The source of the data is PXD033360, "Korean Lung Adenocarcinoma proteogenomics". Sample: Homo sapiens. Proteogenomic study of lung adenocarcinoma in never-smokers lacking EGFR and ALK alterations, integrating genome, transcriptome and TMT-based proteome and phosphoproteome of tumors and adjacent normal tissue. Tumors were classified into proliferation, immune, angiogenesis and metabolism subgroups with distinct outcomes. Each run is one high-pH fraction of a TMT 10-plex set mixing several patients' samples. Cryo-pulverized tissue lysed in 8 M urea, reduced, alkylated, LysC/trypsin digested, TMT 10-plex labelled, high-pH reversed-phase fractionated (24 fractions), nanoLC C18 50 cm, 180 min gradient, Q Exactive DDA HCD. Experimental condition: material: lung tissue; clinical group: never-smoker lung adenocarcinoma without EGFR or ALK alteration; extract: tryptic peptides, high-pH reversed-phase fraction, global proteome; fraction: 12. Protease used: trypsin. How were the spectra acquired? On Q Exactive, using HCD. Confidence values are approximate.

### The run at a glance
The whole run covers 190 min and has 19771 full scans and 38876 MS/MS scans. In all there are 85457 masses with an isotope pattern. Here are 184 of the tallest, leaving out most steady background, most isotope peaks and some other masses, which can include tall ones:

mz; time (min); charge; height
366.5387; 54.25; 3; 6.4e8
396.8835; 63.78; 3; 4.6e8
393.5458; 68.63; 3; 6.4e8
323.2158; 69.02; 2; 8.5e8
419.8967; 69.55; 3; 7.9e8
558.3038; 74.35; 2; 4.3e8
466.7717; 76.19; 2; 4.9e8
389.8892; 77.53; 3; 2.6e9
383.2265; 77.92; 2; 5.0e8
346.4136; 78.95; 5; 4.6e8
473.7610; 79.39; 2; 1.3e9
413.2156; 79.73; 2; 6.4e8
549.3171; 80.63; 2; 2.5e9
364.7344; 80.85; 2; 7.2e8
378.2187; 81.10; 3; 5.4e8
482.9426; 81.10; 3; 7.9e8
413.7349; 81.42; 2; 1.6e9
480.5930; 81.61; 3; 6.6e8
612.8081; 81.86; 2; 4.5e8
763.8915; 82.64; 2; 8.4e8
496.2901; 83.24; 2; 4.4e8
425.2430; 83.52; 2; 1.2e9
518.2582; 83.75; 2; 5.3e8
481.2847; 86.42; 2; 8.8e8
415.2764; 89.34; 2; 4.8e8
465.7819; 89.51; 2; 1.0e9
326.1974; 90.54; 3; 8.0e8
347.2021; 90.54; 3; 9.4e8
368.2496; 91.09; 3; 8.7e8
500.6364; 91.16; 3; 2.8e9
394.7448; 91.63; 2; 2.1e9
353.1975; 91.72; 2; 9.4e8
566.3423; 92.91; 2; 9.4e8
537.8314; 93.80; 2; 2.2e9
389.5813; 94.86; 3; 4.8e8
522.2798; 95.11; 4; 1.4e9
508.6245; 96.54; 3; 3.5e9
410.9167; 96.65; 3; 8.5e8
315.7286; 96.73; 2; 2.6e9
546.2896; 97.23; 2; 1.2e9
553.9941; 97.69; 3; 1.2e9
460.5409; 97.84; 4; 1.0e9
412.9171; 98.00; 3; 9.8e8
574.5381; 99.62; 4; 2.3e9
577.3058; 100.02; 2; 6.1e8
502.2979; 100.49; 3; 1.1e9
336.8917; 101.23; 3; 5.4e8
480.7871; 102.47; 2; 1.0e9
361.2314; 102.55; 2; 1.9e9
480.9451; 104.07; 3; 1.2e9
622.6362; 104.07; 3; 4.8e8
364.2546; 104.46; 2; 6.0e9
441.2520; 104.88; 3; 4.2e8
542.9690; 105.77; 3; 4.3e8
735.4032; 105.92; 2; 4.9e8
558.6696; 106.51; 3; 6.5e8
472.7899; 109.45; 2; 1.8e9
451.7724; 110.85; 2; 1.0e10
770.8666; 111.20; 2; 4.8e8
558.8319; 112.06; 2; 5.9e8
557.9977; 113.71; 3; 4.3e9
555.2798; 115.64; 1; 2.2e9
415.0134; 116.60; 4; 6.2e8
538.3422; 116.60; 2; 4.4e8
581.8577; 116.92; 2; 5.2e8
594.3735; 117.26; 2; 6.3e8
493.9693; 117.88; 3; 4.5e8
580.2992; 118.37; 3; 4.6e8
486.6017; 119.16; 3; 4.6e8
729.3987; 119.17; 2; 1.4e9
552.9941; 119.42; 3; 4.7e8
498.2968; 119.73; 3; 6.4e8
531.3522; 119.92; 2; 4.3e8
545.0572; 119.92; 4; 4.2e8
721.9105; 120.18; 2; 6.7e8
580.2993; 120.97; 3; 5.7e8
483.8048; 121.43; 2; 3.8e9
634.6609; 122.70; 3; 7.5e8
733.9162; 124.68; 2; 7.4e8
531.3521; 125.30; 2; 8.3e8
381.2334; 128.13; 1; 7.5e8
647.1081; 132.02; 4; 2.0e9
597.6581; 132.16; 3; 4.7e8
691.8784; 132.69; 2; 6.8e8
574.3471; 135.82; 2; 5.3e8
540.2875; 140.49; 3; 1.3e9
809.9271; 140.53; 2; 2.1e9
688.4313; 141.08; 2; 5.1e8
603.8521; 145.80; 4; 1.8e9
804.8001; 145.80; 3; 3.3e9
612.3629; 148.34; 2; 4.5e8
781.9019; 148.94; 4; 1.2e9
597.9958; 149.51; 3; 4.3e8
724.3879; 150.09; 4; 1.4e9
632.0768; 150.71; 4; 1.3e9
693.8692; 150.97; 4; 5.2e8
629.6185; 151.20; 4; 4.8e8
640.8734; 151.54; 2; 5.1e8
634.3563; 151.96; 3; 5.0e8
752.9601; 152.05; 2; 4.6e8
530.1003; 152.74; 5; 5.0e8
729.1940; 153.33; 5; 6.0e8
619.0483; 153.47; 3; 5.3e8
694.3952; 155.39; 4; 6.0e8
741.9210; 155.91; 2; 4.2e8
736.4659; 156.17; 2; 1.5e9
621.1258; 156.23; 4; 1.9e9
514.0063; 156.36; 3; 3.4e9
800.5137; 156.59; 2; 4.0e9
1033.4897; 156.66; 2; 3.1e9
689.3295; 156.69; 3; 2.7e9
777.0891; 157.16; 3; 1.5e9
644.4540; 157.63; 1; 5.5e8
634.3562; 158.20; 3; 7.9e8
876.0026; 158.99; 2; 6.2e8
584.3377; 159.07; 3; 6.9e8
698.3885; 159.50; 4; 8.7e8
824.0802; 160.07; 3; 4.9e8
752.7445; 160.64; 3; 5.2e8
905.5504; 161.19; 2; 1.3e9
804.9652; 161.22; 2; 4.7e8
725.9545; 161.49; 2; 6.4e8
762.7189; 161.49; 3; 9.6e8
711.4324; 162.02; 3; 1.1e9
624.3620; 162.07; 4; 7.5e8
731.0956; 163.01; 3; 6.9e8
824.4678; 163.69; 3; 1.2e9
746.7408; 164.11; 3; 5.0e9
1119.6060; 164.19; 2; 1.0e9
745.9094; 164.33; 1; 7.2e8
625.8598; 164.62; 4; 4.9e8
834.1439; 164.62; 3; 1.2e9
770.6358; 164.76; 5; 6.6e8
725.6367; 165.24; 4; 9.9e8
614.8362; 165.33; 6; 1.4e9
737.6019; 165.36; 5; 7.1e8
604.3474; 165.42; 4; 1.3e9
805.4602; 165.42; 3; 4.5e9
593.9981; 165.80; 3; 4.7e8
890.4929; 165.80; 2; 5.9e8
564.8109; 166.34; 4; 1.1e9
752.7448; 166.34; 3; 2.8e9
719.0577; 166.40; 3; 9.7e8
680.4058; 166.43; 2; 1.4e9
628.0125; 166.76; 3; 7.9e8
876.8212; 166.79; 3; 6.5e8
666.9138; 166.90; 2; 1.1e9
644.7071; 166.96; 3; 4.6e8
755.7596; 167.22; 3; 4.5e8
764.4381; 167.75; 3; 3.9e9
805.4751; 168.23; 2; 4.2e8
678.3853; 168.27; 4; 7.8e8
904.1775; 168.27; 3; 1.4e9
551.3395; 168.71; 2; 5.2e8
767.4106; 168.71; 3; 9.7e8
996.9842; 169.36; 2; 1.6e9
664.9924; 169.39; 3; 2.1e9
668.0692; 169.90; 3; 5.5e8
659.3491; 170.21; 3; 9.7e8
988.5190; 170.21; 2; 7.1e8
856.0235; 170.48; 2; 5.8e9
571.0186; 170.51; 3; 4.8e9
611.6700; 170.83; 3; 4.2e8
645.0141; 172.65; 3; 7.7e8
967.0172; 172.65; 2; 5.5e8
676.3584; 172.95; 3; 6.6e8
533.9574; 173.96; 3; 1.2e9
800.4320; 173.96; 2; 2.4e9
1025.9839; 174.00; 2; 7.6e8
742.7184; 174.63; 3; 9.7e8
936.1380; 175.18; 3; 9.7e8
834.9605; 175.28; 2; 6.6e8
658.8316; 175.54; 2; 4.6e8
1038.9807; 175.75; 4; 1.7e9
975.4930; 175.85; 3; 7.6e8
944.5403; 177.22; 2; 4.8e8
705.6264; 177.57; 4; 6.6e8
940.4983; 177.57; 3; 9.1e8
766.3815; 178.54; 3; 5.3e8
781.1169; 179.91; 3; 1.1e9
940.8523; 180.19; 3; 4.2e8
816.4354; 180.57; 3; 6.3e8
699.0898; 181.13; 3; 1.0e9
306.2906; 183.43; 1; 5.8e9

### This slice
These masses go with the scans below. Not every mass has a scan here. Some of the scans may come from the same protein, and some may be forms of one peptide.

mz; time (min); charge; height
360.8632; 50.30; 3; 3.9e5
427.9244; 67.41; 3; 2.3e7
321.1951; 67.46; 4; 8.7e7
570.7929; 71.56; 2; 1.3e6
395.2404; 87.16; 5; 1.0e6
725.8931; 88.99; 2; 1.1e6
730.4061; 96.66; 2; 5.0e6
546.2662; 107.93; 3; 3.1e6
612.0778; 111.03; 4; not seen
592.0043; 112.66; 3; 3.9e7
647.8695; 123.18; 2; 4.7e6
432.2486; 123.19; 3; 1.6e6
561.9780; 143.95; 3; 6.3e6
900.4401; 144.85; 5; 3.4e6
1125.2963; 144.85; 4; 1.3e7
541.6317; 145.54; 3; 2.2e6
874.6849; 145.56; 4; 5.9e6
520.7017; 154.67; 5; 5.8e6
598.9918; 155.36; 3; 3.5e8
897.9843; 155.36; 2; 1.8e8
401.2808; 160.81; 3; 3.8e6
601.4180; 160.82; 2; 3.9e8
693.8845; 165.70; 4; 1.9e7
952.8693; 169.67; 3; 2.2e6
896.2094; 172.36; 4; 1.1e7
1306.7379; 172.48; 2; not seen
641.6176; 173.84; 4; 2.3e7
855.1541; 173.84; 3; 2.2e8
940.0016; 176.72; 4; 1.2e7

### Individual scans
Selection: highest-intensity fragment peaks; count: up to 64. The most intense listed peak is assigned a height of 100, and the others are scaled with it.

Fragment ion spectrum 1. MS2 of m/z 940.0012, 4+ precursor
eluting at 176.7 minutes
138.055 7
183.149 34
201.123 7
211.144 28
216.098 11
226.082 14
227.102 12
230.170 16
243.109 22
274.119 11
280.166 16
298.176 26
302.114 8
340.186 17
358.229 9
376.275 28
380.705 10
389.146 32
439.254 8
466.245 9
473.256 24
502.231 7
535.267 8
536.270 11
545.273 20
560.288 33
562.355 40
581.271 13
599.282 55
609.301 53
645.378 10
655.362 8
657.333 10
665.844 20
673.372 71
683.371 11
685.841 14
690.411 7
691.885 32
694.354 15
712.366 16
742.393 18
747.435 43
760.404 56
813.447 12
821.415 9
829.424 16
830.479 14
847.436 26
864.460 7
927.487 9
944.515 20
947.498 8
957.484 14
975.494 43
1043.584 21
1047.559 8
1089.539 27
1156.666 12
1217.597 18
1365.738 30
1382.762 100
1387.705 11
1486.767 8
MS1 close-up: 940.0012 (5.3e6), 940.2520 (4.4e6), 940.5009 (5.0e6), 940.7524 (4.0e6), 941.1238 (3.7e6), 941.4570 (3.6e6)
Ion assignments: 183.149 = internal-LP-CO | 201.123 = internal-SL | 211.144 = internal-LP | 216.098 = internal-SQ | 227.102 = internal-PE | 230.170 = intact tag | 243.109 = internal-QN | 274.119 = internal-SW | 280.166 = internal-PLS-H2O | 298.176 = internal-PLS | 302.114 = internal-WD | 340.186 = internal-IPE | 358.229 = b1 | 376.275 = y1 | 389.146 = internal-SWD | 439.254 = internal-PELV | 473.256 = b2 | 502.231 = internal-LSWD | 560.288 = b3 | 562.355 = y2 | 599.282 = internal-PLSWD | 645.378 = a4 | 655.362 = b4-H2O | 673.372 = b4 | 690.411 = y3 | 712.366 = internal-PLSWDI | 742.393 = b5-H2O | 747.435 = y4 | 760.404 = b5 | 829.424 = b6-H2O | 847.436 = b6 | 944.515 = y6-CH4SO | 947.498 = a7 | 957.484 = b7-H2O | 975.494 = b7 | 1043.584 = y7-CH4SO | 1089.539 = b8 | 1156.666 = y8-CH4SO | 1217.597 = b9 | 1382.762 = y10-CH4SO | 1387.705 = b11 | 1486.767 = b12
Top candidate: [TMT6plex]-QDSLSSQNQLGVLPLSWDIPELVNM[Oxidation]GQWK[TMT6plex] (99%)

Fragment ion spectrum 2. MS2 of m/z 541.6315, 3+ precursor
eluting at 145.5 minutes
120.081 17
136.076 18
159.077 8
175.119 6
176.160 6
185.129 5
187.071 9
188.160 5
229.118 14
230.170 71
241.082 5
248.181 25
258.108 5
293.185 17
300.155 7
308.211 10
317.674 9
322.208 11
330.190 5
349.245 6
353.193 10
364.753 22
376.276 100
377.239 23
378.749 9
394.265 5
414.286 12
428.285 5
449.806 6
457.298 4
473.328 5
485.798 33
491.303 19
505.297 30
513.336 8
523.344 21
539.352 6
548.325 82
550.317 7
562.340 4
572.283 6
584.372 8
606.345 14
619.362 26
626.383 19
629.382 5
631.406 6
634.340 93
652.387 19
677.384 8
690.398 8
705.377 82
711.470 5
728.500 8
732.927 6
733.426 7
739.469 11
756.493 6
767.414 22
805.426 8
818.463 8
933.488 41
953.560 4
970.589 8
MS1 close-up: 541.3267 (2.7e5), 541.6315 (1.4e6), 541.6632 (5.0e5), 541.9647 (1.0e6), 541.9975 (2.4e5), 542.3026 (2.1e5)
Ion assignments: 120.081 = imm. F | 159.077 = internal-DA-CO | 185.129 = internal-AL | 187.071 = internal-DA | 229.118 = internal-LD | 230.170 = intact tag | 258.108 = internal-QE | 300.155 = internal-ALD | 349.245 = a1 | 376.276 = y1 | 377.239 = b1 | 491.303 = y2 | 505.297 = b2 | 548.325 = y3 | 606.345 = a3 | 619.362 = y4 | 634.340 = b3 | 677.384 = a4 | 690.398 = y5 | 705.377 = b4 | 805.426 = y6 | 818.463 = b5 | 933.488 = b6
Top candidate: [TMT6plex]-FQEALDAAGDK[TMT6plex] (99%)

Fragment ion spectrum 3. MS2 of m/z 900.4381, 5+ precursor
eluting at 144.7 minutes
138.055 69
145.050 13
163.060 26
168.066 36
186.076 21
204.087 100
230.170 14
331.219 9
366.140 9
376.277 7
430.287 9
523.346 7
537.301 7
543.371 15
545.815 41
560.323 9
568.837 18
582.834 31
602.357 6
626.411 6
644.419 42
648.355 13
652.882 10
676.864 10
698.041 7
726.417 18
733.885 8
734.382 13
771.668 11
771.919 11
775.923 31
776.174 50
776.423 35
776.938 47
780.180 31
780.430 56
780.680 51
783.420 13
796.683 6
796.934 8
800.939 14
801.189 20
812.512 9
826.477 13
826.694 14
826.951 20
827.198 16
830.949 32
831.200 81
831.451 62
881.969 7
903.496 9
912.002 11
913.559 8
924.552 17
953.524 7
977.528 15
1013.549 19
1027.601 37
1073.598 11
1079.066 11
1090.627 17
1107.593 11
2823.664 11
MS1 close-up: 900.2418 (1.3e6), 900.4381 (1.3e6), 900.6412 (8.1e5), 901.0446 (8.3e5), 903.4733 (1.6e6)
Ion assignments: 138.055 = oxonium HexNAc fragment | 168.066 = oxonium HexNAc-2H2O | 186.076 = oxonium HexNAc-H2O | 204.087 = oxonium HexNAc | 230.170 = intact tag | 331.219 = b1 | 366.140 = oxonium HexHexNAc | 376.277 = y1 | 430.287 = b2 | 523.346 = y2 | 537.301 = y7-NH3++ | 543.371 = b3 | 545.815 = y7++ | 582.834 = b9++ | 602.357 = y8++ | 626.411 = b4-H2O | 644.419 = b4 | 648.355 = b10++ | 652.882 = y9++ | 676.864 = b11++ | 726.417 = y10++ | 733.885 = b12++ | 734.382 = b12++ 13C | 776.938 = y11++ | 780.180 = Y0++++ | 780.430 = Y0++++ 13C | 780.680 = Y0++++ 13C2 | 783.420 = b13++ | 812.512 = b6 | 826.477 = y12++ | 830.949 = Y1++++ | 831.200 = Y1++++ 13C | 831.451 = Y1++++ 13C2 | 903.496 = y14-NH3++ | 912.002 = y14++ | 913.559 = b7 | 977.528 = y15++ | 1027.601 = b8 | 1073.598 = y7-NH3 | 1090.627 = y7 | 1107.593 = Y1+++
Top candidate: [TMT6plex]-TVLTPATNHMGN[Glycan:HexNAc2Hex6]VTFTIPANREFK[TMT6plex] at M+2 (90%)

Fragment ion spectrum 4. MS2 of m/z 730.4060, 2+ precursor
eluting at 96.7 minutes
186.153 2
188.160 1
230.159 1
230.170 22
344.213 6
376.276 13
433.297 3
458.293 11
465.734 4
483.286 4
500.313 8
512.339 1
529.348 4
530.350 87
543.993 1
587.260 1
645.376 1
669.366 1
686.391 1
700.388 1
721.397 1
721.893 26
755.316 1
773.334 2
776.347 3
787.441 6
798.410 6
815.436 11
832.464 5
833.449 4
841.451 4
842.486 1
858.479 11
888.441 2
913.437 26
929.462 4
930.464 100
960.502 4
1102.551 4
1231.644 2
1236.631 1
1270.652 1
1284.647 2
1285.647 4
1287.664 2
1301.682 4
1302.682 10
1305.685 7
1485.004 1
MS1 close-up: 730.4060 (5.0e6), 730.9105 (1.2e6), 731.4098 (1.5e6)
Ion assignments: 230.170 = intact tag | 344.213 = b1 | 376.276 = y1 | 433.297 = y2 | 465.734 = b5++ | 483.286 = b2-NH3 | 500.313 = b2 | 512.339 = y3-H2O | 530.350 = y3 | 587.260 = internal-RWED | 645.376 = y4 | 669.366 = b3-NH3 | 686.391 = b3 | 721.397 = prec-H2O++ | 721.893 = prec-NH3++ | 787.441 = a4 | 798.410 = b4-NH3 | 815.436 = b4 | 913.437 = b5-NH3 | 930.464 = b5 | 960.502 = y6
Top candidate: [TMT6plex]-NRWEDPGK[TMT6plex] (99%)

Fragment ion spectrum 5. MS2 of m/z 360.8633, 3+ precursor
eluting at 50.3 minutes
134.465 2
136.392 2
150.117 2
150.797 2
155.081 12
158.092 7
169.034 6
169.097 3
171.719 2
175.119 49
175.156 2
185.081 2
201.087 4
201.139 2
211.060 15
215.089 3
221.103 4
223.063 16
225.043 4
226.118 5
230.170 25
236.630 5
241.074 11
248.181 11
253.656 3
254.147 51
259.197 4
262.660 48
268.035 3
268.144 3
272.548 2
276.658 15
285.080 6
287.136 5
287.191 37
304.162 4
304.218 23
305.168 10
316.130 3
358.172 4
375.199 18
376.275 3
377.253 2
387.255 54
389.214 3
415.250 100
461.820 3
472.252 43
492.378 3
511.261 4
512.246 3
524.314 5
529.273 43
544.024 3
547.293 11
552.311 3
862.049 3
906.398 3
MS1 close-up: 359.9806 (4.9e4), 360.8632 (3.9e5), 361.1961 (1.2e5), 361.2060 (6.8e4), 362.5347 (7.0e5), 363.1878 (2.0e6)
Ion assignments: 155.081 = internal-GP | 158.092 = y1-NH3 | 169.097 = internal-PA | 175.119 = y1 | 201.087 = internal-AE | 226.118 = internal-GPA | 230.170 = intact tag | 236.630 = y4++ | 259.197 = a1 | 268.144 = b3-NH3++ | 276.658 = b3++ | 287.136 = y2-NH3 | 287.191 = b1 | 304.162 = y2 | 305.168 = b4++ | 358.172 = y3-NH3 | 375.199 = y3 | 387.255 = a2 | 389.214 = b6++ | 415.250 = b2 | 472.252 = y4 | 511.261 = y5-H2O | 512.246 = y5-NH3 | 524.314 = a3 | 529.273 = y5 | 552.311 = b3
Top candidate: [TMT6plex]-GQHGPAER (99%)

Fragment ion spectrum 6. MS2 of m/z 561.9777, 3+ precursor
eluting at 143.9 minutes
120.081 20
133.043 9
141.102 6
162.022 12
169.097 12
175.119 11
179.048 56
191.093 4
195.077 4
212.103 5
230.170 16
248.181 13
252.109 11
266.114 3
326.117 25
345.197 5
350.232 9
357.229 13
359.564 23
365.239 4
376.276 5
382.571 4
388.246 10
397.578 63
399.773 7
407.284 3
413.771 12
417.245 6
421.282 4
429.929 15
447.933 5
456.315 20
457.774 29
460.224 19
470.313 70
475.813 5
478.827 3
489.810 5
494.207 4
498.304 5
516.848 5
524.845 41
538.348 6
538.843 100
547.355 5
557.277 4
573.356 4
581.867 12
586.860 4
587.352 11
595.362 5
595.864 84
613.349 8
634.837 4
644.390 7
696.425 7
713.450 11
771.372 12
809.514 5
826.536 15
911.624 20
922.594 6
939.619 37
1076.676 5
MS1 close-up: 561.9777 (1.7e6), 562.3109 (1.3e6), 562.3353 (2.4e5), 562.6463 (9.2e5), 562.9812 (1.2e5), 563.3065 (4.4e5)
Ion assignments: 120.081 = imm. F | 133.043 = imm. C(cam) | 141.102 = internal-PA-CO | 169.097 = internal-PA | 179.048 = y1 | 212.103 = internal-NP | 230.170 = intact tag | 252.109 = internal-HN | 326.117 = y2 | 357.229 = b4++ | 413.771 = b5++ | 470.313 = b6++ | 494.207 = y4 | 498.304 = internal-RVEL | 538.843 = b7++ | 586.860 = b8-H2O++ | 587.352 = b8-NH3++ | 595.864 = b8++ | 644.390 = b9++ | 696.425 = b4-NH3 | 713.450 = b4 | 809.514 = b5-NH3 | 826.536 = b5 | 911.624 = a6 | 922.594 = b6-NH3 | 939.619 = b6 | 1076.676 = b7
Top candidate: [TMT6plex]-VRVELLHNPAFC[Carbamidomethyl] (99%)

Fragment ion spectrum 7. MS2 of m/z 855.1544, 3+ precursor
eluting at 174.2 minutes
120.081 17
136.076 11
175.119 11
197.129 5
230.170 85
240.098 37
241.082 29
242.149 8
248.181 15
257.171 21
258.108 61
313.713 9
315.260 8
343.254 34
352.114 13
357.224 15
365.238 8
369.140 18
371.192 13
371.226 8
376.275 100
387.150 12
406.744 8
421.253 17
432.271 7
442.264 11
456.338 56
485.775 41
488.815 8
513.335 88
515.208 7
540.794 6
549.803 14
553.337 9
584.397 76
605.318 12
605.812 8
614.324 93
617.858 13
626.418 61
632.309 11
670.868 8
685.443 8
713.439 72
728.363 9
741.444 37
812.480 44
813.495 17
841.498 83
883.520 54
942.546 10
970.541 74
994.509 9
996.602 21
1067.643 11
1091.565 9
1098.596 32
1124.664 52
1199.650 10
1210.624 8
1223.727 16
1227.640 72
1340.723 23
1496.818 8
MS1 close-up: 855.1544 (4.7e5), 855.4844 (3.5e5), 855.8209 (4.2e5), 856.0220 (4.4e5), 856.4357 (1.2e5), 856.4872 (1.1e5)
Ion assignments: 230.170 = intact tag | 240.098 = internal-QE-H2O | 242.149 = internal-IQ | 257.171 = y2++ | 258.108 = internal-QE | 313.713 = y3++ | 315.260 = a1 | 343.254 = b1 | 369.140 = internal-EQE-H2O | 371.192 = internal-IQE | 371.226 = y4++ | 376.275 = y1 | 387.150 = internal-EQE | 406.744 = y5++ | 442.264 = y6++ | 456.338 = b2 | 513.335 = y2 | 515.208 = internal-QEQE | 584.397 = b3 | 626.418 = y3 | 685.443 = a4 | 713.439 = b4 | 741.444 = y4 | 812.480 = y5 | 841.498 = b5 | 883.520 = y6 | 942.546 = a6 | 970.541 = b6 | 996.602 = y7 | 1067.643 = y8 | 1098.596 = b7 | 1124.664 = y9 | 1199.650 = a8 | 1210.624 = b8-NH3 | 1223.727 = y10 | 1227.640 = b8 | 1340.723 = b9 | 1496.818 = b11
Top candidate: [TMT6plex]-LIQEQEQELVGALAADLHK[TMT6plex] (99%)

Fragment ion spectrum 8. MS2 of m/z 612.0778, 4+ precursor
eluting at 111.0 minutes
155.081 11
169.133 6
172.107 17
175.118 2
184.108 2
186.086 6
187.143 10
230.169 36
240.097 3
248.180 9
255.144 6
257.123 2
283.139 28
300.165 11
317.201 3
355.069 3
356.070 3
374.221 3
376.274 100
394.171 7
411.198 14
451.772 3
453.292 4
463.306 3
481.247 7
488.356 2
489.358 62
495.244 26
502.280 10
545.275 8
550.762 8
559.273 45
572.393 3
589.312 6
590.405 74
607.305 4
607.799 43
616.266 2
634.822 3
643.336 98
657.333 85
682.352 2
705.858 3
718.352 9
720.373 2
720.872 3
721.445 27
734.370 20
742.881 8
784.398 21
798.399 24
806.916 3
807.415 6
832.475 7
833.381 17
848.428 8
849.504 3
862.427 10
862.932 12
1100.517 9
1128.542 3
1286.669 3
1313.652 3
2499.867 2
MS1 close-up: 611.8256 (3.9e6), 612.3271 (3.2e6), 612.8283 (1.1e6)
Ion assignments: 155.081 = internal-PG | 186.086 = internal-GQ | 230.169 = intact tag | 257.123 = internal-QQ | 283.139 = internal-PGQ | 317.201 = b1 | 374.221 = b2 | 376.274 = y1 | 411.198 = internal-PGQQ | 489.358 = y2 | 495.244 = b7++ | 502.280 = b3 | 550.762 = b8-NH3++ | 559.273 = b8++ | 572.393 = y3-H2O | 589.312 = b4 | 590.405 = y3 | 607.799 = b9++ | 657.333 = b10++ | 705.858 = b11++ | 718.352 = b5 | 721.445 = y4 | 734.370 = b12++ | 798.399 = b13++ | 832.475 = y5-NH3 | 833.381 = b6 | 849.504 = y5 | 862.427 = b14++ | 862.932 = b14++ 13C | 1100.517 = b8-NH3 | 1313.652 = b10
Top candidate: [TMT6plex]-SGQSEDRQPVPGQQMTLK[TMT6plex] at M+1 (99%)

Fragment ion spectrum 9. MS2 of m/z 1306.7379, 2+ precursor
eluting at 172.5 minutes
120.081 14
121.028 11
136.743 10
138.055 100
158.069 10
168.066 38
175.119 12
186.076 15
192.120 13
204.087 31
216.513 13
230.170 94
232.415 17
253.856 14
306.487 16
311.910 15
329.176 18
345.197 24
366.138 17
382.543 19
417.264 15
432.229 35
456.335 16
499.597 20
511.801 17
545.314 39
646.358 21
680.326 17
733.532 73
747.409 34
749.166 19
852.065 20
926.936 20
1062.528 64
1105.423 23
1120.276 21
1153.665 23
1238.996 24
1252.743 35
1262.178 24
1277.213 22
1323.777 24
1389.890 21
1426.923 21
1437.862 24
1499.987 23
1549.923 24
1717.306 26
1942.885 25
Ion assignments: 230.170 = intact tag | 345.197 = b1 | 432.229 = b2 | 545.314 = b3 | 646.358 = b4 | 733.532 = y2 | 747.409 = b5 | 1062.528 = b7 | 1153.665 = y6 | 1252.743 = y7 | 1323.777 = y8 | 1549.923 = y10
Top candidate: [TMT6plex]-DSITTWEILAVSMSDK[TMT6plex]K[TMT6plex] at M+1 (99%)

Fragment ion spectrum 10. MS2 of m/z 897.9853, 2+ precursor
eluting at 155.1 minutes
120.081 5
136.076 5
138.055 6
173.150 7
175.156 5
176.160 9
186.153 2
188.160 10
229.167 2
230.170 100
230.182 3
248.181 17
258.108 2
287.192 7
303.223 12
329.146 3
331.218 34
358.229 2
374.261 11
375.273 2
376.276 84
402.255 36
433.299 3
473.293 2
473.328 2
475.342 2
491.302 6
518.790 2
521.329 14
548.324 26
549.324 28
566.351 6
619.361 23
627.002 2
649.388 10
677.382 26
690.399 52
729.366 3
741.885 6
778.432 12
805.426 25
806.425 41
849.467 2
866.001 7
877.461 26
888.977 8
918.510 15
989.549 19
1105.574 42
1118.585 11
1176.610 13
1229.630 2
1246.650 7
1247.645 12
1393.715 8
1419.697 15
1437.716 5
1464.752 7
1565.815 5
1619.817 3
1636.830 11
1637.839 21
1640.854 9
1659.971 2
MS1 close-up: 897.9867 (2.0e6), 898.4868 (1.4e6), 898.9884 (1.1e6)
Against scan 2, the neutral mass is about 172.08 Da heavier. The peaks in common include scan 2's y1, y2, y3, y4, y5 and y6. Shifted by that mass: that scan's b1 to 549.324 (b3 here), b2 to 677.382 (b4 here), b3 to 806.425 (b5 here), b4 to 877.461 (b6 here), b6 to 1105.574 (b8 here).
Ion assignments: 120.081 = imm. F | 230.170 = intact tag | 258.108 = internal-QE | 303.223 = a1 | 329.146 = internal-QEA | 331.218 = b1 | 374.261 = a2 | 376.276 = y1 | 402.255 = b2 | 473.293 = y2-H2O | 491.302 = y2 | 521.329 = a3 | 548.324 = y3 | 549.324 = b3 | 619.361 = y4 | 649.388 = a4 | 677.382 = b4 | 690.399 = y5 | 778.432 = a5 | 805.426 = y6 | 806.425 = b5 | 849.467 = a6 | 877.461 = b6 | 888.977 = prec-H2O++ | 918.510 = y7 | 989.549 = y8 | 1105.574 = b8 | 1118.585 = y9 | 1176.610 = b9 | 1229.630 = b10-H2O | 1246.650 = y10 | 1247.645 = b10 | 1393.715 = y11 | 1419.697 = b12 | 1464.752 = y12
Top candidate: [TMT6plex]-TAFQEALDAAGDK[TMT6plex] (99%)

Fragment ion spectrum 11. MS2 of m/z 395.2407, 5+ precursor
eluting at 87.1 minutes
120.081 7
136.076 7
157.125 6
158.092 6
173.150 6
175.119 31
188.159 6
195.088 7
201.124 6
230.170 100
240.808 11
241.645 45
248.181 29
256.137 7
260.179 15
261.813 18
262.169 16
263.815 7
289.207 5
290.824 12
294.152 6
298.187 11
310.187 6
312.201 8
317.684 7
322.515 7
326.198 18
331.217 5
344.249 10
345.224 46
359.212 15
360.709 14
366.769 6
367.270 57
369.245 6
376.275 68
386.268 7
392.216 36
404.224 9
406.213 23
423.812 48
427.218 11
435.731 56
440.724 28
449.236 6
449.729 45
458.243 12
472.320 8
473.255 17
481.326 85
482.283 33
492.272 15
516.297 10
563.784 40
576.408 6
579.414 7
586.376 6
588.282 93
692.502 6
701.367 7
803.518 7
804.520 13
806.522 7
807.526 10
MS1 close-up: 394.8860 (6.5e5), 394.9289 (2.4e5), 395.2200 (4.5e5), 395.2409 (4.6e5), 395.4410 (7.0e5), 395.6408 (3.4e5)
Ion assignments: 230.170 = intact tag | 262.169 = b2++ | 317.684 = b3-NH3++ | 326.198 = b3++ | 367.270 = y2++ | 376.275 = y1 | 386.268 = b1 | 406.213 = b4++ | 423.812 = y3++ | 440.724 = b5-H2O++ | 449.729 = b5++ | 472.320 = y4-H2O++ | 481.326 = y4++ | 563.784 = b7++ | 586.376 = internal-DLK[TMT6plex]
Top candidate: [TMT6plex]-RHQC[Carbamidomethyl]SIDLK[TMT6plex]K[TMT6plex] (99%)

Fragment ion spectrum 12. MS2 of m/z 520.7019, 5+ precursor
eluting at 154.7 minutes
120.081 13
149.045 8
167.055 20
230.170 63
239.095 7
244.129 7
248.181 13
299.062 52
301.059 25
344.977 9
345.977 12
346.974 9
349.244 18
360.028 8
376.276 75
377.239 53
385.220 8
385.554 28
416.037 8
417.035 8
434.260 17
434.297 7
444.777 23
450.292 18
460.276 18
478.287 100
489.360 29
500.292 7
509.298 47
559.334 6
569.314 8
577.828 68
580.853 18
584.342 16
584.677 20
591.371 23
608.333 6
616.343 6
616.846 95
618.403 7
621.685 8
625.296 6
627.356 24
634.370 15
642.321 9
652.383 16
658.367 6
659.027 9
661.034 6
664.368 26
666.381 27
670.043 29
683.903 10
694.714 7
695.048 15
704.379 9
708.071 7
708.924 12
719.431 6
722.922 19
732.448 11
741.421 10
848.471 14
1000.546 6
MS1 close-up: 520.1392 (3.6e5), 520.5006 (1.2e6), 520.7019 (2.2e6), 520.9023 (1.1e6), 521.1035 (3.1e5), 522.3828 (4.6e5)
Ion assignments: 120.081 = imm. F | 230.170 = intact tag | 349.244 = a1 | 376.276 = y1 | 377.239 = b1 | 385.220 = internal-LRD | 385.554 = y7+++ | 444.777 = y5++ | 450.292 = a2 | 460.276 = b2-H2O | 478.287 = b2 | 489.360 = y2 | 500.292 = y6-H2O++ | 509.298 = y6++ | 559.334 = b7++ | 569.314 = y7-NH3++ | 577.828 = y7++ | 584.342 = y12+++ | 584.677 = y12+++ 13C | 591.371 = b3 | 608.333 = b8-NH3++ | 616.846 = b8++ | 618.403 = y3 | 627.356 = y13+++ | 634.370 = y8++ | 661.034 = b14+++ | 666.381 = b9++ | 670.043 = y14+++ | 683.903 = y9++ | 719.431 = b4 | 722.922 = b10++ | 732.448 = y4 | 741.421 = y10++ | 848.471 = b5
Top candidate: [TMT6plex]-FTLQELRDVLHERNELK[TMT6plex] at M+1 (99%)

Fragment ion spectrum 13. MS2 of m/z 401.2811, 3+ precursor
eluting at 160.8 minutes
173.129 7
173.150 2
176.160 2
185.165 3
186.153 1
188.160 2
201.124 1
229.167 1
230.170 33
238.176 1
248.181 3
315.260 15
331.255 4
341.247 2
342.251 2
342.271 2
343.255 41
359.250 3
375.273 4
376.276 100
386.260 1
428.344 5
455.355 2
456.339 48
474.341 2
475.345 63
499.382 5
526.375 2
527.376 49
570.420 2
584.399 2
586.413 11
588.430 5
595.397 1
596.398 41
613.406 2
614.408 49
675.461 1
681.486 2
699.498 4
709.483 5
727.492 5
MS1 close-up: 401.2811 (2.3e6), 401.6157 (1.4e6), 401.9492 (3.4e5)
Ion assignments: 173.129 = internal-SL-CO | 201.124 = internal-SL | 230.170 = intact tag | 238.176 = y2++ | 315.260 = a1 | 343.255 = b1 | 359.250 = y1-NH3 | 376.276 = y1 | 428.344 = a2 | 456.339 = b2 | 475.345 = y2 | 499.382 = a3 | 527.376 = b3 | 570.420 = y3-H2O | 586.413 = a4 | 588.430 = y3 | 596.398 = b4-H2O | 614.408 = b4 | 675.461 = y4 | 699.498 = a5 | 709.483 = b5-H2O | 727.492 = b5
Top candidate: [TMT6plex]-LLASLVK[TMT6plex] (99%)

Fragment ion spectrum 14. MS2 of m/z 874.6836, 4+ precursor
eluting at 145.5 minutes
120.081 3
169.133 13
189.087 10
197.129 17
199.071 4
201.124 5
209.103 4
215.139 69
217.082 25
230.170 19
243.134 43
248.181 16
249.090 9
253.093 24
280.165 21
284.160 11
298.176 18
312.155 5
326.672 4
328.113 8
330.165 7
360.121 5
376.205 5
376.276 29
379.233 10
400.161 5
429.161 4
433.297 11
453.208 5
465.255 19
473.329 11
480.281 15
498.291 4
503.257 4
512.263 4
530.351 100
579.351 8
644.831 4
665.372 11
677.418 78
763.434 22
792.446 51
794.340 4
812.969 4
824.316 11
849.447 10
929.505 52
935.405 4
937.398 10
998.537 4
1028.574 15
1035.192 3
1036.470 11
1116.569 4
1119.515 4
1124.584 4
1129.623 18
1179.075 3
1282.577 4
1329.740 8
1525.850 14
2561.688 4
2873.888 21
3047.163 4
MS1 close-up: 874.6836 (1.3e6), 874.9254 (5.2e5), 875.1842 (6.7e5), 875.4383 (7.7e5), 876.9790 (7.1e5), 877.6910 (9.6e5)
Ion assignments: 120.081 = imm. F | 169.133 = internal-VP-CO | 189.087 = internal-ES-CO | 197.129 = internal-VP | 199.071 = internal-ES-H2O | 201.124 = internal-VT | 209.103 = internal-AH | 215.139 = a2 | 217.082 = internal-ES | 230.170 = intact tag | 243.134 = b2 | 249.090 = internal-TM[Oxidation] | 253.093 = internal-HD | 280.165 = internal-PVT-H2O | 298.176 = internal-PVT | 312.155 = b3-H2O | 330.165 = b3 | 376.276 = y1 | 400.161 = internal-HDF | 433.297 = y2 | 453.208 = internal-TVHD | 465.255 = y6++ | 498.291 = internal-PVTVT | 530.351 = y3 | 665.372 = y10++ | 677.418 = y4 | 763.434 = y12++ | 792.446 = y5 | 812.969 = y13++ | 929.505 = y6 | 935.405 = b8 | 998.537 = y17++ | 1028.574 = y7 | 1124.584 = y19++ | 1129.623 = y8 | 1329.740 = y10 | 1525.850 = y12
Top candidate: LESEETM[Oxidation]VLEAHDAQGDVPVTVTVHDFPGK[TMT6plex] (99%)

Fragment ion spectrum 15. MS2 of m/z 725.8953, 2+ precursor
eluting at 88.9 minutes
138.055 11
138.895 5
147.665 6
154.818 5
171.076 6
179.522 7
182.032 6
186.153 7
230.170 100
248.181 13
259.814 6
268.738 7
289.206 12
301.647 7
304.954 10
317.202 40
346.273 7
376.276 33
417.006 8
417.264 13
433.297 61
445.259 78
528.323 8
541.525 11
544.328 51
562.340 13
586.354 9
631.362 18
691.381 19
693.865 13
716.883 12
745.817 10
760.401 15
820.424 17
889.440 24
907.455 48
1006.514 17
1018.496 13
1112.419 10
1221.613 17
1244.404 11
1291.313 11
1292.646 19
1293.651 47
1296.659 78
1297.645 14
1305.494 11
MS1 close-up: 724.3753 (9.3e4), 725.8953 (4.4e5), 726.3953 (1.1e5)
Ion assignments: 230.170 = intact tag | 289.206 = a1 | 317.202 = b1 | 376.276 = y1 | 417.264 = a2 | 433.297 = y2 | 445.259 = b2 | 544.328 = b3 | 562.340 = y3 | 631.362 = b4 | 691.381 = y4 | 716.883 = prec-H2O++ | 760.401 = b5 | 820.424 = y5 | 889.440 = b6 | 907.455 = y6 | 1006.514 = y7 | 1018.496 = b7
Top candidate: [TMT6plex]-SQVSEEEGK[TMT6plex] (99%)

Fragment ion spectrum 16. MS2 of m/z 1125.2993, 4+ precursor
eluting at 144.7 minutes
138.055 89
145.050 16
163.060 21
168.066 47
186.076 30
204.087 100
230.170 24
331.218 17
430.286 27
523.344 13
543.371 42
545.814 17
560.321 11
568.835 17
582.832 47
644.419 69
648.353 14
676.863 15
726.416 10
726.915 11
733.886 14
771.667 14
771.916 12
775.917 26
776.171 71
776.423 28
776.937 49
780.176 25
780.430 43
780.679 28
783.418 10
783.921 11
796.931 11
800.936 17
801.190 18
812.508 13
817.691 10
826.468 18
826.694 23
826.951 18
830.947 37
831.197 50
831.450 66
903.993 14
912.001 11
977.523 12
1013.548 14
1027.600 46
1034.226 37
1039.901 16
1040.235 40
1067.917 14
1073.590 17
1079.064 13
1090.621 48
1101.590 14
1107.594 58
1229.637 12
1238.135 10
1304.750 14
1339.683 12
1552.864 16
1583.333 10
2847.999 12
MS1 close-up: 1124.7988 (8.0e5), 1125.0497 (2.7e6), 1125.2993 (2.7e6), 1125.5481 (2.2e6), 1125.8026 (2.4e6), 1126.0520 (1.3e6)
Ion assignments: 138.055 = oxonium HexNAc fragment | 168.066 = oxonium HexNAc-2H2O | 186.076 = oxonium HexNAc-H2O | 204.087 = oxonium HexNAc | 230.170 = intact tag | 331.218 = b1 | 430.286 = b2 | 523.344 = y2 | 543.371 = b3 | 545.814 = y7++ | 582.832 = b9++ | 644.419 = b4 | 648.353 = b10++ | 676.863 = b11++ | 726.416 = y10++ | 726.915 = y10++ 13C | 733.886 = b12++ | 776.937 = y11++ | 780.176 = Y0++++ | 780.430 = Y0++++ 13C | 780.679 = Y0++++ 13C2 | 783.418 = b13++ | 783.921 = b13++ 13C | 812.508 = b6 | 826.468 = y12++ | 830.947 = Y1++++ | 831.197 = Y1++++ 13C | 831.450 = Y1++++ 13C2 | 912.001 = y14++ | 977.523 = y15++ | 1027.600 = b8 | 1039.901 = Y0+++ | 1040.235 = Y0+++ 13C | 1073.590 = y7-NH3 | 1090.621 = y7 | 1107.594 = Y1+++ | 1304.750 = y9 | 1552.864 = y11
Top candidate: [TMT6plex]-TVLTPATNHMGN[Glycan:HexNAc2Hex6]VTFTIPANREFK[TMT6plex] at M+2 (90%)

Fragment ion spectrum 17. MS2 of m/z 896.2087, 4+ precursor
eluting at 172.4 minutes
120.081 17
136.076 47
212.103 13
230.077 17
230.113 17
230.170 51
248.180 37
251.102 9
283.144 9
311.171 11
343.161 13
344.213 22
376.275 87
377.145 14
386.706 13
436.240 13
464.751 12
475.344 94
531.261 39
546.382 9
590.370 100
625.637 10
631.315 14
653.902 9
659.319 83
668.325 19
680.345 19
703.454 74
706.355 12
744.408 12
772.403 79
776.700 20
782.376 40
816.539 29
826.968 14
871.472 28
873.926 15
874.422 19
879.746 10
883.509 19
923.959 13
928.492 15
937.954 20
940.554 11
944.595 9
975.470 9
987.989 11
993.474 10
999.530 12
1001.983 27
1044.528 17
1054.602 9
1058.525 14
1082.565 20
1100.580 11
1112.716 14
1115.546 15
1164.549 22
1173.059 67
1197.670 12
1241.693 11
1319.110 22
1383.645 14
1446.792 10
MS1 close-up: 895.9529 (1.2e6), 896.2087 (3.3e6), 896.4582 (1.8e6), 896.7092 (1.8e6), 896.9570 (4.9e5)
Ion assignments: 136.076 = imm. Y | 230.077 = internal-ND | 230.170 = intact tag | 343.161 = internal-LND | 376.275 = y1 | 475.344 = y2 | 590.370 = y3 | 625.637 = b13+++ | 668.325 = b14+++ | 680.345 = b9++ | 703.454 = y4 | 782.376 = b17+++ | 816.539 = y5 | 873.926 = b12++ | 874.422 = b12++ 13C | 879.746 = b19+++ | 937.954 = b13++ | 944.595 = y6 | 975.470 = b6 | 993.474 = b14-NH3++ | 1001.983 = b14++ | 1058.525 = b15++ | 1115.546 = b16++ | 1164.549 = b17-NH3++ | 1173.059 = b17++ | 1319.110 = b19++
Top candidate: [TMT6plex]-EREMAEIRDQMQQQLNDYEQLLDVK[TMT6plex] at M+1 (98%)

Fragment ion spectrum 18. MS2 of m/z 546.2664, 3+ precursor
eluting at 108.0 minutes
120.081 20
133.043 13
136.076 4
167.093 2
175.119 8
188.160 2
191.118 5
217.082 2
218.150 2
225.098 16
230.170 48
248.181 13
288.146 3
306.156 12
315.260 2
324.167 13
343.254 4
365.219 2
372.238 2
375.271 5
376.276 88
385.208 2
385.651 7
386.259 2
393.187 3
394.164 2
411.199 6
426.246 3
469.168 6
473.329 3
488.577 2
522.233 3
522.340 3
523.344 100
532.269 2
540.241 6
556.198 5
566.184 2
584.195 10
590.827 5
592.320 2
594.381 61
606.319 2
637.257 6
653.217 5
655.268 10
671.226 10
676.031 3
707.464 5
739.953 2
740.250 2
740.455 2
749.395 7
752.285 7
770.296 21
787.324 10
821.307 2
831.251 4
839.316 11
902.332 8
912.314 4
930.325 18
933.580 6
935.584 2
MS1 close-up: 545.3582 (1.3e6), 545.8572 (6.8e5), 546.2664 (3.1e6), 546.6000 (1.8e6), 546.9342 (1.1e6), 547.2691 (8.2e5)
Ion assignments: 120.081 = imm. F | 133.043 = imm. C(cam) | 217.082 = internal-SE | 225.098 = internal-SH | 230.170 = intact tag | 306.156 = b3-H2O | 324.167 = b3 | 376.276 = y1 | 385.651 = b7++ | 393.187 = b4-H2O | 411.199 = b4 | 469.168 = internal-HSED | 522.233 = b5-H2O | 523.344 = y2 | 540.241 = b5 | 594.381 = y3 | 637.257 = b6-H2O | 655.268 = b6 | 707.464 = y4 | 752.285 = b7-H2O | 770.296 = b7 | 902.332 = a8 | 912.314 = b8-H2O | 930.325 = b8
Top candidate: VSHSEDDC[Carbamidomethyl]LAFK[TMT6plex] (99%)

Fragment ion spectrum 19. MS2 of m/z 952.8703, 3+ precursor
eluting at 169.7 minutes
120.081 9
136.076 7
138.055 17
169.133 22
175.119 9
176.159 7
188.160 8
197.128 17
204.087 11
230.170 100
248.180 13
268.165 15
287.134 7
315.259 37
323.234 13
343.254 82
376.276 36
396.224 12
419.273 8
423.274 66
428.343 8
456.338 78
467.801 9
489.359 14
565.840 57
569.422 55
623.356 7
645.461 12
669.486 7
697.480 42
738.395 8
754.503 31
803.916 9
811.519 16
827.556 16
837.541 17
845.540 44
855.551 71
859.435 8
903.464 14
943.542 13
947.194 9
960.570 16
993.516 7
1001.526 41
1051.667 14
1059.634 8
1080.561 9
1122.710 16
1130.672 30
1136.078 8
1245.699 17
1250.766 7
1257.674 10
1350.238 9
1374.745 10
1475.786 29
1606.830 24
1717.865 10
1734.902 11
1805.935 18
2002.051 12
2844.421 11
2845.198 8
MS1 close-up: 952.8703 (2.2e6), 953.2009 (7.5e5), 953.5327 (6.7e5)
Ion assignments: 169.133 = internal-PV-CO | 197.128 = internal-PV | 230.170 = intact tag | 268.165 = internal-PVA | 287.134 = internal-QGT | 315.259 = a1 | 323.234 = y3++ | 343.254 = b1 | 376.276 = y1 | 396.224 = internal-PVAQ | 423.274 = y5++ | 428.343 = a2 | 456.338 = b2 | 489.359 = y2 | 565.840 = y8++ | 569.422 = b3 | 623.356 = y9++ | 645.461 = y3 | 669.486 = a4 | 697.480 = b4 | 738.395 = y11++ | 754.503 = b5 | 803.916 = y12++ | 827.556 = a6 | 837.541 = b6-H2O | 845.540 = y5 | 855.551 = b6 | 859.435 = y13-NH3++ | 903.464 = y14++ | 943.542 = y6-NH3 | 947.194 = prec-NH3+++ | 960.570 = y6 | 1001.526 = y16++ | 1051.667 = b8 | 1059.634 = y7 | 1080.561 = y18++ | 1122.710 = b9 | 1130.672 = y8 | 1136.078 = y19-NH3++ | 1245.699 = y9 | 1250.766 = b10 | 1257.674 = y21++ | 1374.745 = y10 | 1475.786 = y11 | 1606.830 = y12 | 1717.865 = y13-NH3 | 1734.902 = y13 | 1805.935 = y14 | 2002.051 = y16
Top candidate: [TMT6plex]-ILLQGTPVAQMTEDAVDAERLK[TMT6plex] (99%)

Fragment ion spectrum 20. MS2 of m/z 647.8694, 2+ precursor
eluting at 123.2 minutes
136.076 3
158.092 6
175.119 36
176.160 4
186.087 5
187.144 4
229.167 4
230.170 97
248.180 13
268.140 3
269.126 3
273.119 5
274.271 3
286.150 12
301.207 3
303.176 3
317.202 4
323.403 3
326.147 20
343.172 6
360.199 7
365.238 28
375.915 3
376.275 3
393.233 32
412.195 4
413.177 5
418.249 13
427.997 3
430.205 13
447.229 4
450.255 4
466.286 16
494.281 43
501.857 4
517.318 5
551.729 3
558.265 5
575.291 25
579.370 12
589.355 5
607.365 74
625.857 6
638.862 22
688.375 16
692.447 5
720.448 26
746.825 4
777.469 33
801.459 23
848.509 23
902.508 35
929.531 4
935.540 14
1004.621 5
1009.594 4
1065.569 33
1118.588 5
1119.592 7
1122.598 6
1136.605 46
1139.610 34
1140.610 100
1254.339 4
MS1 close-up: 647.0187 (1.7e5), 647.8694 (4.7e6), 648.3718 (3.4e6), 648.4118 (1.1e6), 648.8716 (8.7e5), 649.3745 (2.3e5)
Ion assignments: 136.076 = imm. Y | 158.092 = y1-NH3 | 175.119 = y1 | 186.087 = internal-GQ | 230.170 = intact tag | 273.119 = internal-SGQ | 286.150 = y2-NH3 | 303.176 = y2 | 343.172 = y3-NH3 | 360.199 = y3 | 365.238 = a1 | 393.233 = b1 | 430.205 = y4-NH3 | 447.229 = y4 | 466.286 = a2 | 494.281 = b2 | 558.265 = y6-NH3 | 575.291 = y6 | 579.370 = a3 | 589.355 = b3-H2O | 607.365 = b3 | 638.862 = prec-H2O++ | 688.375 = y7 | 720.448 = b4 | 777.469 = b5 | 801.459 = y8 | 848.509 = b6 | 902.508 = y9 | 935.540 = b7
Top candidate: [TMT6plex]-YTLIGASGQR (99%)

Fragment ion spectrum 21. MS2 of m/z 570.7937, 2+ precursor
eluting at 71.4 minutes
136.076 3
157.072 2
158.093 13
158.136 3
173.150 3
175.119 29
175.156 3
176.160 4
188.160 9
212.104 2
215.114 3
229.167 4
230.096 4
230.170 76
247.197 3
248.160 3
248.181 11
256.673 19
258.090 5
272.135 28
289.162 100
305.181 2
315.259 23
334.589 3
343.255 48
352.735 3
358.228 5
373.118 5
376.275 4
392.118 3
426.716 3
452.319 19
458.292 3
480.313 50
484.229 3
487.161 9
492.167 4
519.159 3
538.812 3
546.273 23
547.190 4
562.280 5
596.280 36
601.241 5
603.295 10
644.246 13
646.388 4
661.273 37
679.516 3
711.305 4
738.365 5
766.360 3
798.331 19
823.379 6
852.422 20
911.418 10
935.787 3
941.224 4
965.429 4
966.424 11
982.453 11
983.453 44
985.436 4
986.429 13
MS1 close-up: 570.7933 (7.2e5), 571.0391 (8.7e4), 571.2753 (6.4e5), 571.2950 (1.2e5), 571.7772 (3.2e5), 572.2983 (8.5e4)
Ion assignments: 158.093 = y1-NH3 | 175.119 = y1 | 230.096 = internal-PC[Carbamidomethyl]-CO | 230.170 = intact tag | 258.090 = internal-PC[Carbamidomethyl] | 272.135 = y2-NH3 | 289.162 = y2 | 315.259 = a1 | 343.255 = b1 | 373.118 = internal-PC[Carbamidomethyl]D | 426.716 = b5++ | 452.319 = a2 | 480.313 = b2 | 487.161 = internal-PC[Carbamidomethyl]DN | 547.190 = y4-NH3 | 562.280 = prec-NH3++ | 644.246 = y5-NH3 | 661.273 = y5 | 798.331 = y6 | 852.422 = b5
Top candidate: [TMT6plex]-LHPC[Carbamidomethyl]DNR (80%)
Likely also present: [TMT6plex]-GGSDGYGSGR, charge 2, m/z 571.28; its peaks: 546.273 = b4 | 596.280 = y6 | 603.295 = b5 | 711.305 = y7 | 766.360 = b6 | 823.379 = b7

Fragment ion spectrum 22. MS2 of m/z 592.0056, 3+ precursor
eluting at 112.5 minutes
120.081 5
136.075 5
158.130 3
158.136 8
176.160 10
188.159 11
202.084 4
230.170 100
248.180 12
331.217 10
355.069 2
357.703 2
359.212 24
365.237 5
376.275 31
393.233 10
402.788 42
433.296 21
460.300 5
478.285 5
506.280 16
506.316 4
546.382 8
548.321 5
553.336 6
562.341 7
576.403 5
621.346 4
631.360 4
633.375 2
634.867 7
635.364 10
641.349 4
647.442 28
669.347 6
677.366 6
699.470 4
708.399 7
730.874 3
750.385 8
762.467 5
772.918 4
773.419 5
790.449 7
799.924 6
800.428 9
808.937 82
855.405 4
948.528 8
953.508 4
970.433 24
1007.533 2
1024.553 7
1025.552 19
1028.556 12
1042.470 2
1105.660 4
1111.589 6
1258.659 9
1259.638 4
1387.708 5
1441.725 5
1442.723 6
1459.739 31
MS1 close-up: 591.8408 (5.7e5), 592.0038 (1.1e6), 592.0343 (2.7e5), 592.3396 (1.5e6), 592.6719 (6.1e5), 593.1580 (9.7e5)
Ion assignments: 120.081 = imm. F | 136.075 = imm. Y | 230.170 = intact tag | 331.217 = a1 | 359.212 = b1 | 376.275 = y1 | 402.788 = y3++ | 460.300 = y4++ | 478.285 = a2 | 506.280 = b2 | 553.336 = y6++ | 634.867 = y7++ | 635.364 = y7++ 13C | 641.349 = a3 | 669.347 = b3 | 708.399 = y8++ | 855.405 = b5 | 970.433 = b6 | 1105.660 = y6
Top candidate: [TMT6plex]-EFYGEDAK[TMT6plex]K[TMT6plex] (99%)

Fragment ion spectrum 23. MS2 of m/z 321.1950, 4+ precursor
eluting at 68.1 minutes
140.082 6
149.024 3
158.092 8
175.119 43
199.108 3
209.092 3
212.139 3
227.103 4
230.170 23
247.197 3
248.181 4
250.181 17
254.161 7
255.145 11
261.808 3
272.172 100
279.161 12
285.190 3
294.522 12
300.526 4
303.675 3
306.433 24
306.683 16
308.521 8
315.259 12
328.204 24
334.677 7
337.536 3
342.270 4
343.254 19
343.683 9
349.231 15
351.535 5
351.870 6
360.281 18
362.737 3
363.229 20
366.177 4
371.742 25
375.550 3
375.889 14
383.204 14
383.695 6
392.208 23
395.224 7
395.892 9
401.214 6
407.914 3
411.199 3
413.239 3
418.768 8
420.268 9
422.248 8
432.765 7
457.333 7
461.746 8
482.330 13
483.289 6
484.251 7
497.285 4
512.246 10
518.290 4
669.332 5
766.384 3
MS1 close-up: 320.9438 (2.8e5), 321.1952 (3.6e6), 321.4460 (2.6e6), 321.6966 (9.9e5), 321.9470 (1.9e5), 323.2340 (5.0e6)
Ion assignments: 158.092 = y1-NH3 | 175.119 = y1 | 199.108 = internal-PE-CO | 209.092 = internal-PE-H2O | 227.103 = internal-PE | 230.170 = intact tag | 250.181 = b2++ | 254.161 = y2-H2O | 255.145 = y2-NH3 | 261.808 = y6+++ | 272.172 = y2 | 279.161 = y4++ | 294.522 = b5+++ | 315.259 = a1 | 334.677 = y5-H2O++ | 337.536 = b6+++ | 343.254 = b1 | 343.683 = y5++ | 363.229 = b4++ | 383.204 = y3-H2O | 383.695 = y6-NH3++ | 392.208 = y6++ | 401.214 = y3 | 432.765 = b5-NH3++ | 461.746 = y7-NH3++ | 482.330 = b2-NH3 | 497.285 = b6-NH3++ | 512.246 = internal-PERE | 669.332 = y5-NH3 | 766.384 = y6-NH3
Top candidate: [TMT6plex]-LRPEREPR (99%)

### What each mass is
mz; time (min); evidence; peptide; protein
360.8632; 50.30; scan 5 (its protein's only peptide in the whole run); [TMT6plex]-GQHGPAER; MAP4K2 (rests on one peptide)
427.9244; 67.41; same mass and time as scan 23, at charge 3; [TMT6plex]-LRPEREPR; TRIM28
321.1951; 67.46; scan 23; [TMT6plex]-LRPEREPR; TRIM28
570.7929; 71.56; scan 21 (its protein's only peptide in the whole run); [TMT6plex]-LHPC[Carbamidomethyl]DNR (uncertain); GALNT5, if the peptide is right (rests on one peptide)
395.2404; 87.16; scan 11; [TMT6plex]-RHQC[Carbamidomethyl]SIDLK[TMT6plex]K[TMT6plex]; DDI2 (or a close relative)
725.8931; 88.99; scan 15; [TMT6plex]-SQVSEEEGK[TMT6plex]; EPB41
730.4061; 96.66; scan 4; [TMT6plex]-NRWEDPGK[TMT6plex]; C3
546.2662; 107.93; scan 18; VSHSEDDC[Carbamidomethyl]LAFK[TMT6plex]; C3
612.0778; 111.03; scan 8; [TMT6plex]-SGQSEDRQPVPGQQMTLK[TMT6plex] at M+1; C3
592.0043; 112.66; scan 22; [TMT6plex]-EFYGEDAK[TMT6plex]K[TMT6plex]; ALDH3A1
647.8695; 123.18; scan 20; [TMT6plex]-YTLIGASGQR; C3
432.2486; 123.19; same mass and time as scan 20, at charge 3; [TMT6plex]-YTLIGASGQR; C3
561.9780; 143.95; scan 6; [TMT6plex]-VRVELLHNPAFC[Carbamidomethyl]; C3
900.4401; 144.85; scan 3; [TMT6plex]-TVLTPATNHMGN[Glycan:HexNAc2Hex6]VTFTIPANREFK[TMT6plex] at M+2; C3
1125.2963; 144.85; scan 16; [TMT6plex]-TVLTPATNHMGN[Glycan:HexNAc2Hex6]VTFTIPANREFK[TMT6plex] at M+2; C3
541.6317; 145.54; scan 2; [TMT6plex]-FQEALDAAGDK[TMT6plex]; TXN
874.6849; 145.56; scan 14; LESEETM[Oxidation]VLEAHDAQGDVPVTVTVHDFPGK[TMT6plex]; C3
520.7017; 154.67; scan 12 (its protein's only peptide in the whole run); [TMT6plex]-FTLQELRDVLHERNELK[TMT6plex] at M+1; RILPL1 (rests on one peptide)
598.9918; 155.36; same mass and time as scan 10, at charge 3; [TMT6plex]-TAFQEALDAAGDK[TMT6plex]; TXN
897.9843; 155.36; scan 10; [TMT6plex]-TAFQEALDAAGDK[TMT6plex]; TXN
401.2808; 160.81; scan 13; [TMT6plex]-LLASLVK[TMT6plex]; TRIM28
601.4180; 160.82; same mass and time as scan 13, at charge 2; [TMT6plex]-LLASLVK[TMT6plex]; TRIM28
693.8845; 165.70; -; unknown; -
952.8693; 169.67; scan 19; [TMT6plex]-ILLQGTPVAQMTEDAVDAERLK[TMT6plex]; C3
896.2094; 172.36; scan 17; [TMT6plex]-EREMAEIRDQMQQQLNDYEQLLDVK[TMT6plex] at M+1; LMNB1
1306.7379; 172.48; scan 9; [TMT6plex]-DSITTWEILAVSMSDK[TMT6plex]K[TMT6plex] at M+1; C3
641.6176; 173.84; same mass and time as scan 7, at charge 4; [TMT6plex]-LIQEQEQELVGALAADLHK[TMT6plex]; ALDH3A1
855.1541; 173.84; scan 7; [TMT6plex]-LIQEQEQELVGALAADLHK[TMT6plex]; ALDH3A1
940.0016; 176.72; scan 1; [TMT6plex]-QDSLSSQNQLGVLPLSWDIPELVNM[Oxidation]GQWK[TMT6plex]; C3

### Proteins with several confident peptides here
- Scans 1, 3, 4, 6, 8, 9, 14, 16, 18, 19 and 20: 10 peptides of Complement C3 (C3, P01024). These scans cover residues 36-65, 74-97, 177-205, 535-544, 567-584, 797-813, 862-873, 980-1001, 1218-1225 and 1451-1462 of its 1663 residues.
- Scans 2 and 10: 2 peptides of Thioredoxin (TXN, P10599). These scans cover residues 9-21 of its 105 residues.
- Scans 7 and 22: 2 peptides of Aldehyde dehydrogenase, dimeric NADP-preferring (ALDH3A1, P30838). These scans cover residues 36-54 and 270-278 of its 453 residues.
- Scans 13 and 23: 2 peptides of Transcription intermediary factor 1-beta (TRIM28, Q13263). These scans cover residues 72-79 and 255-261 of its 835 residues.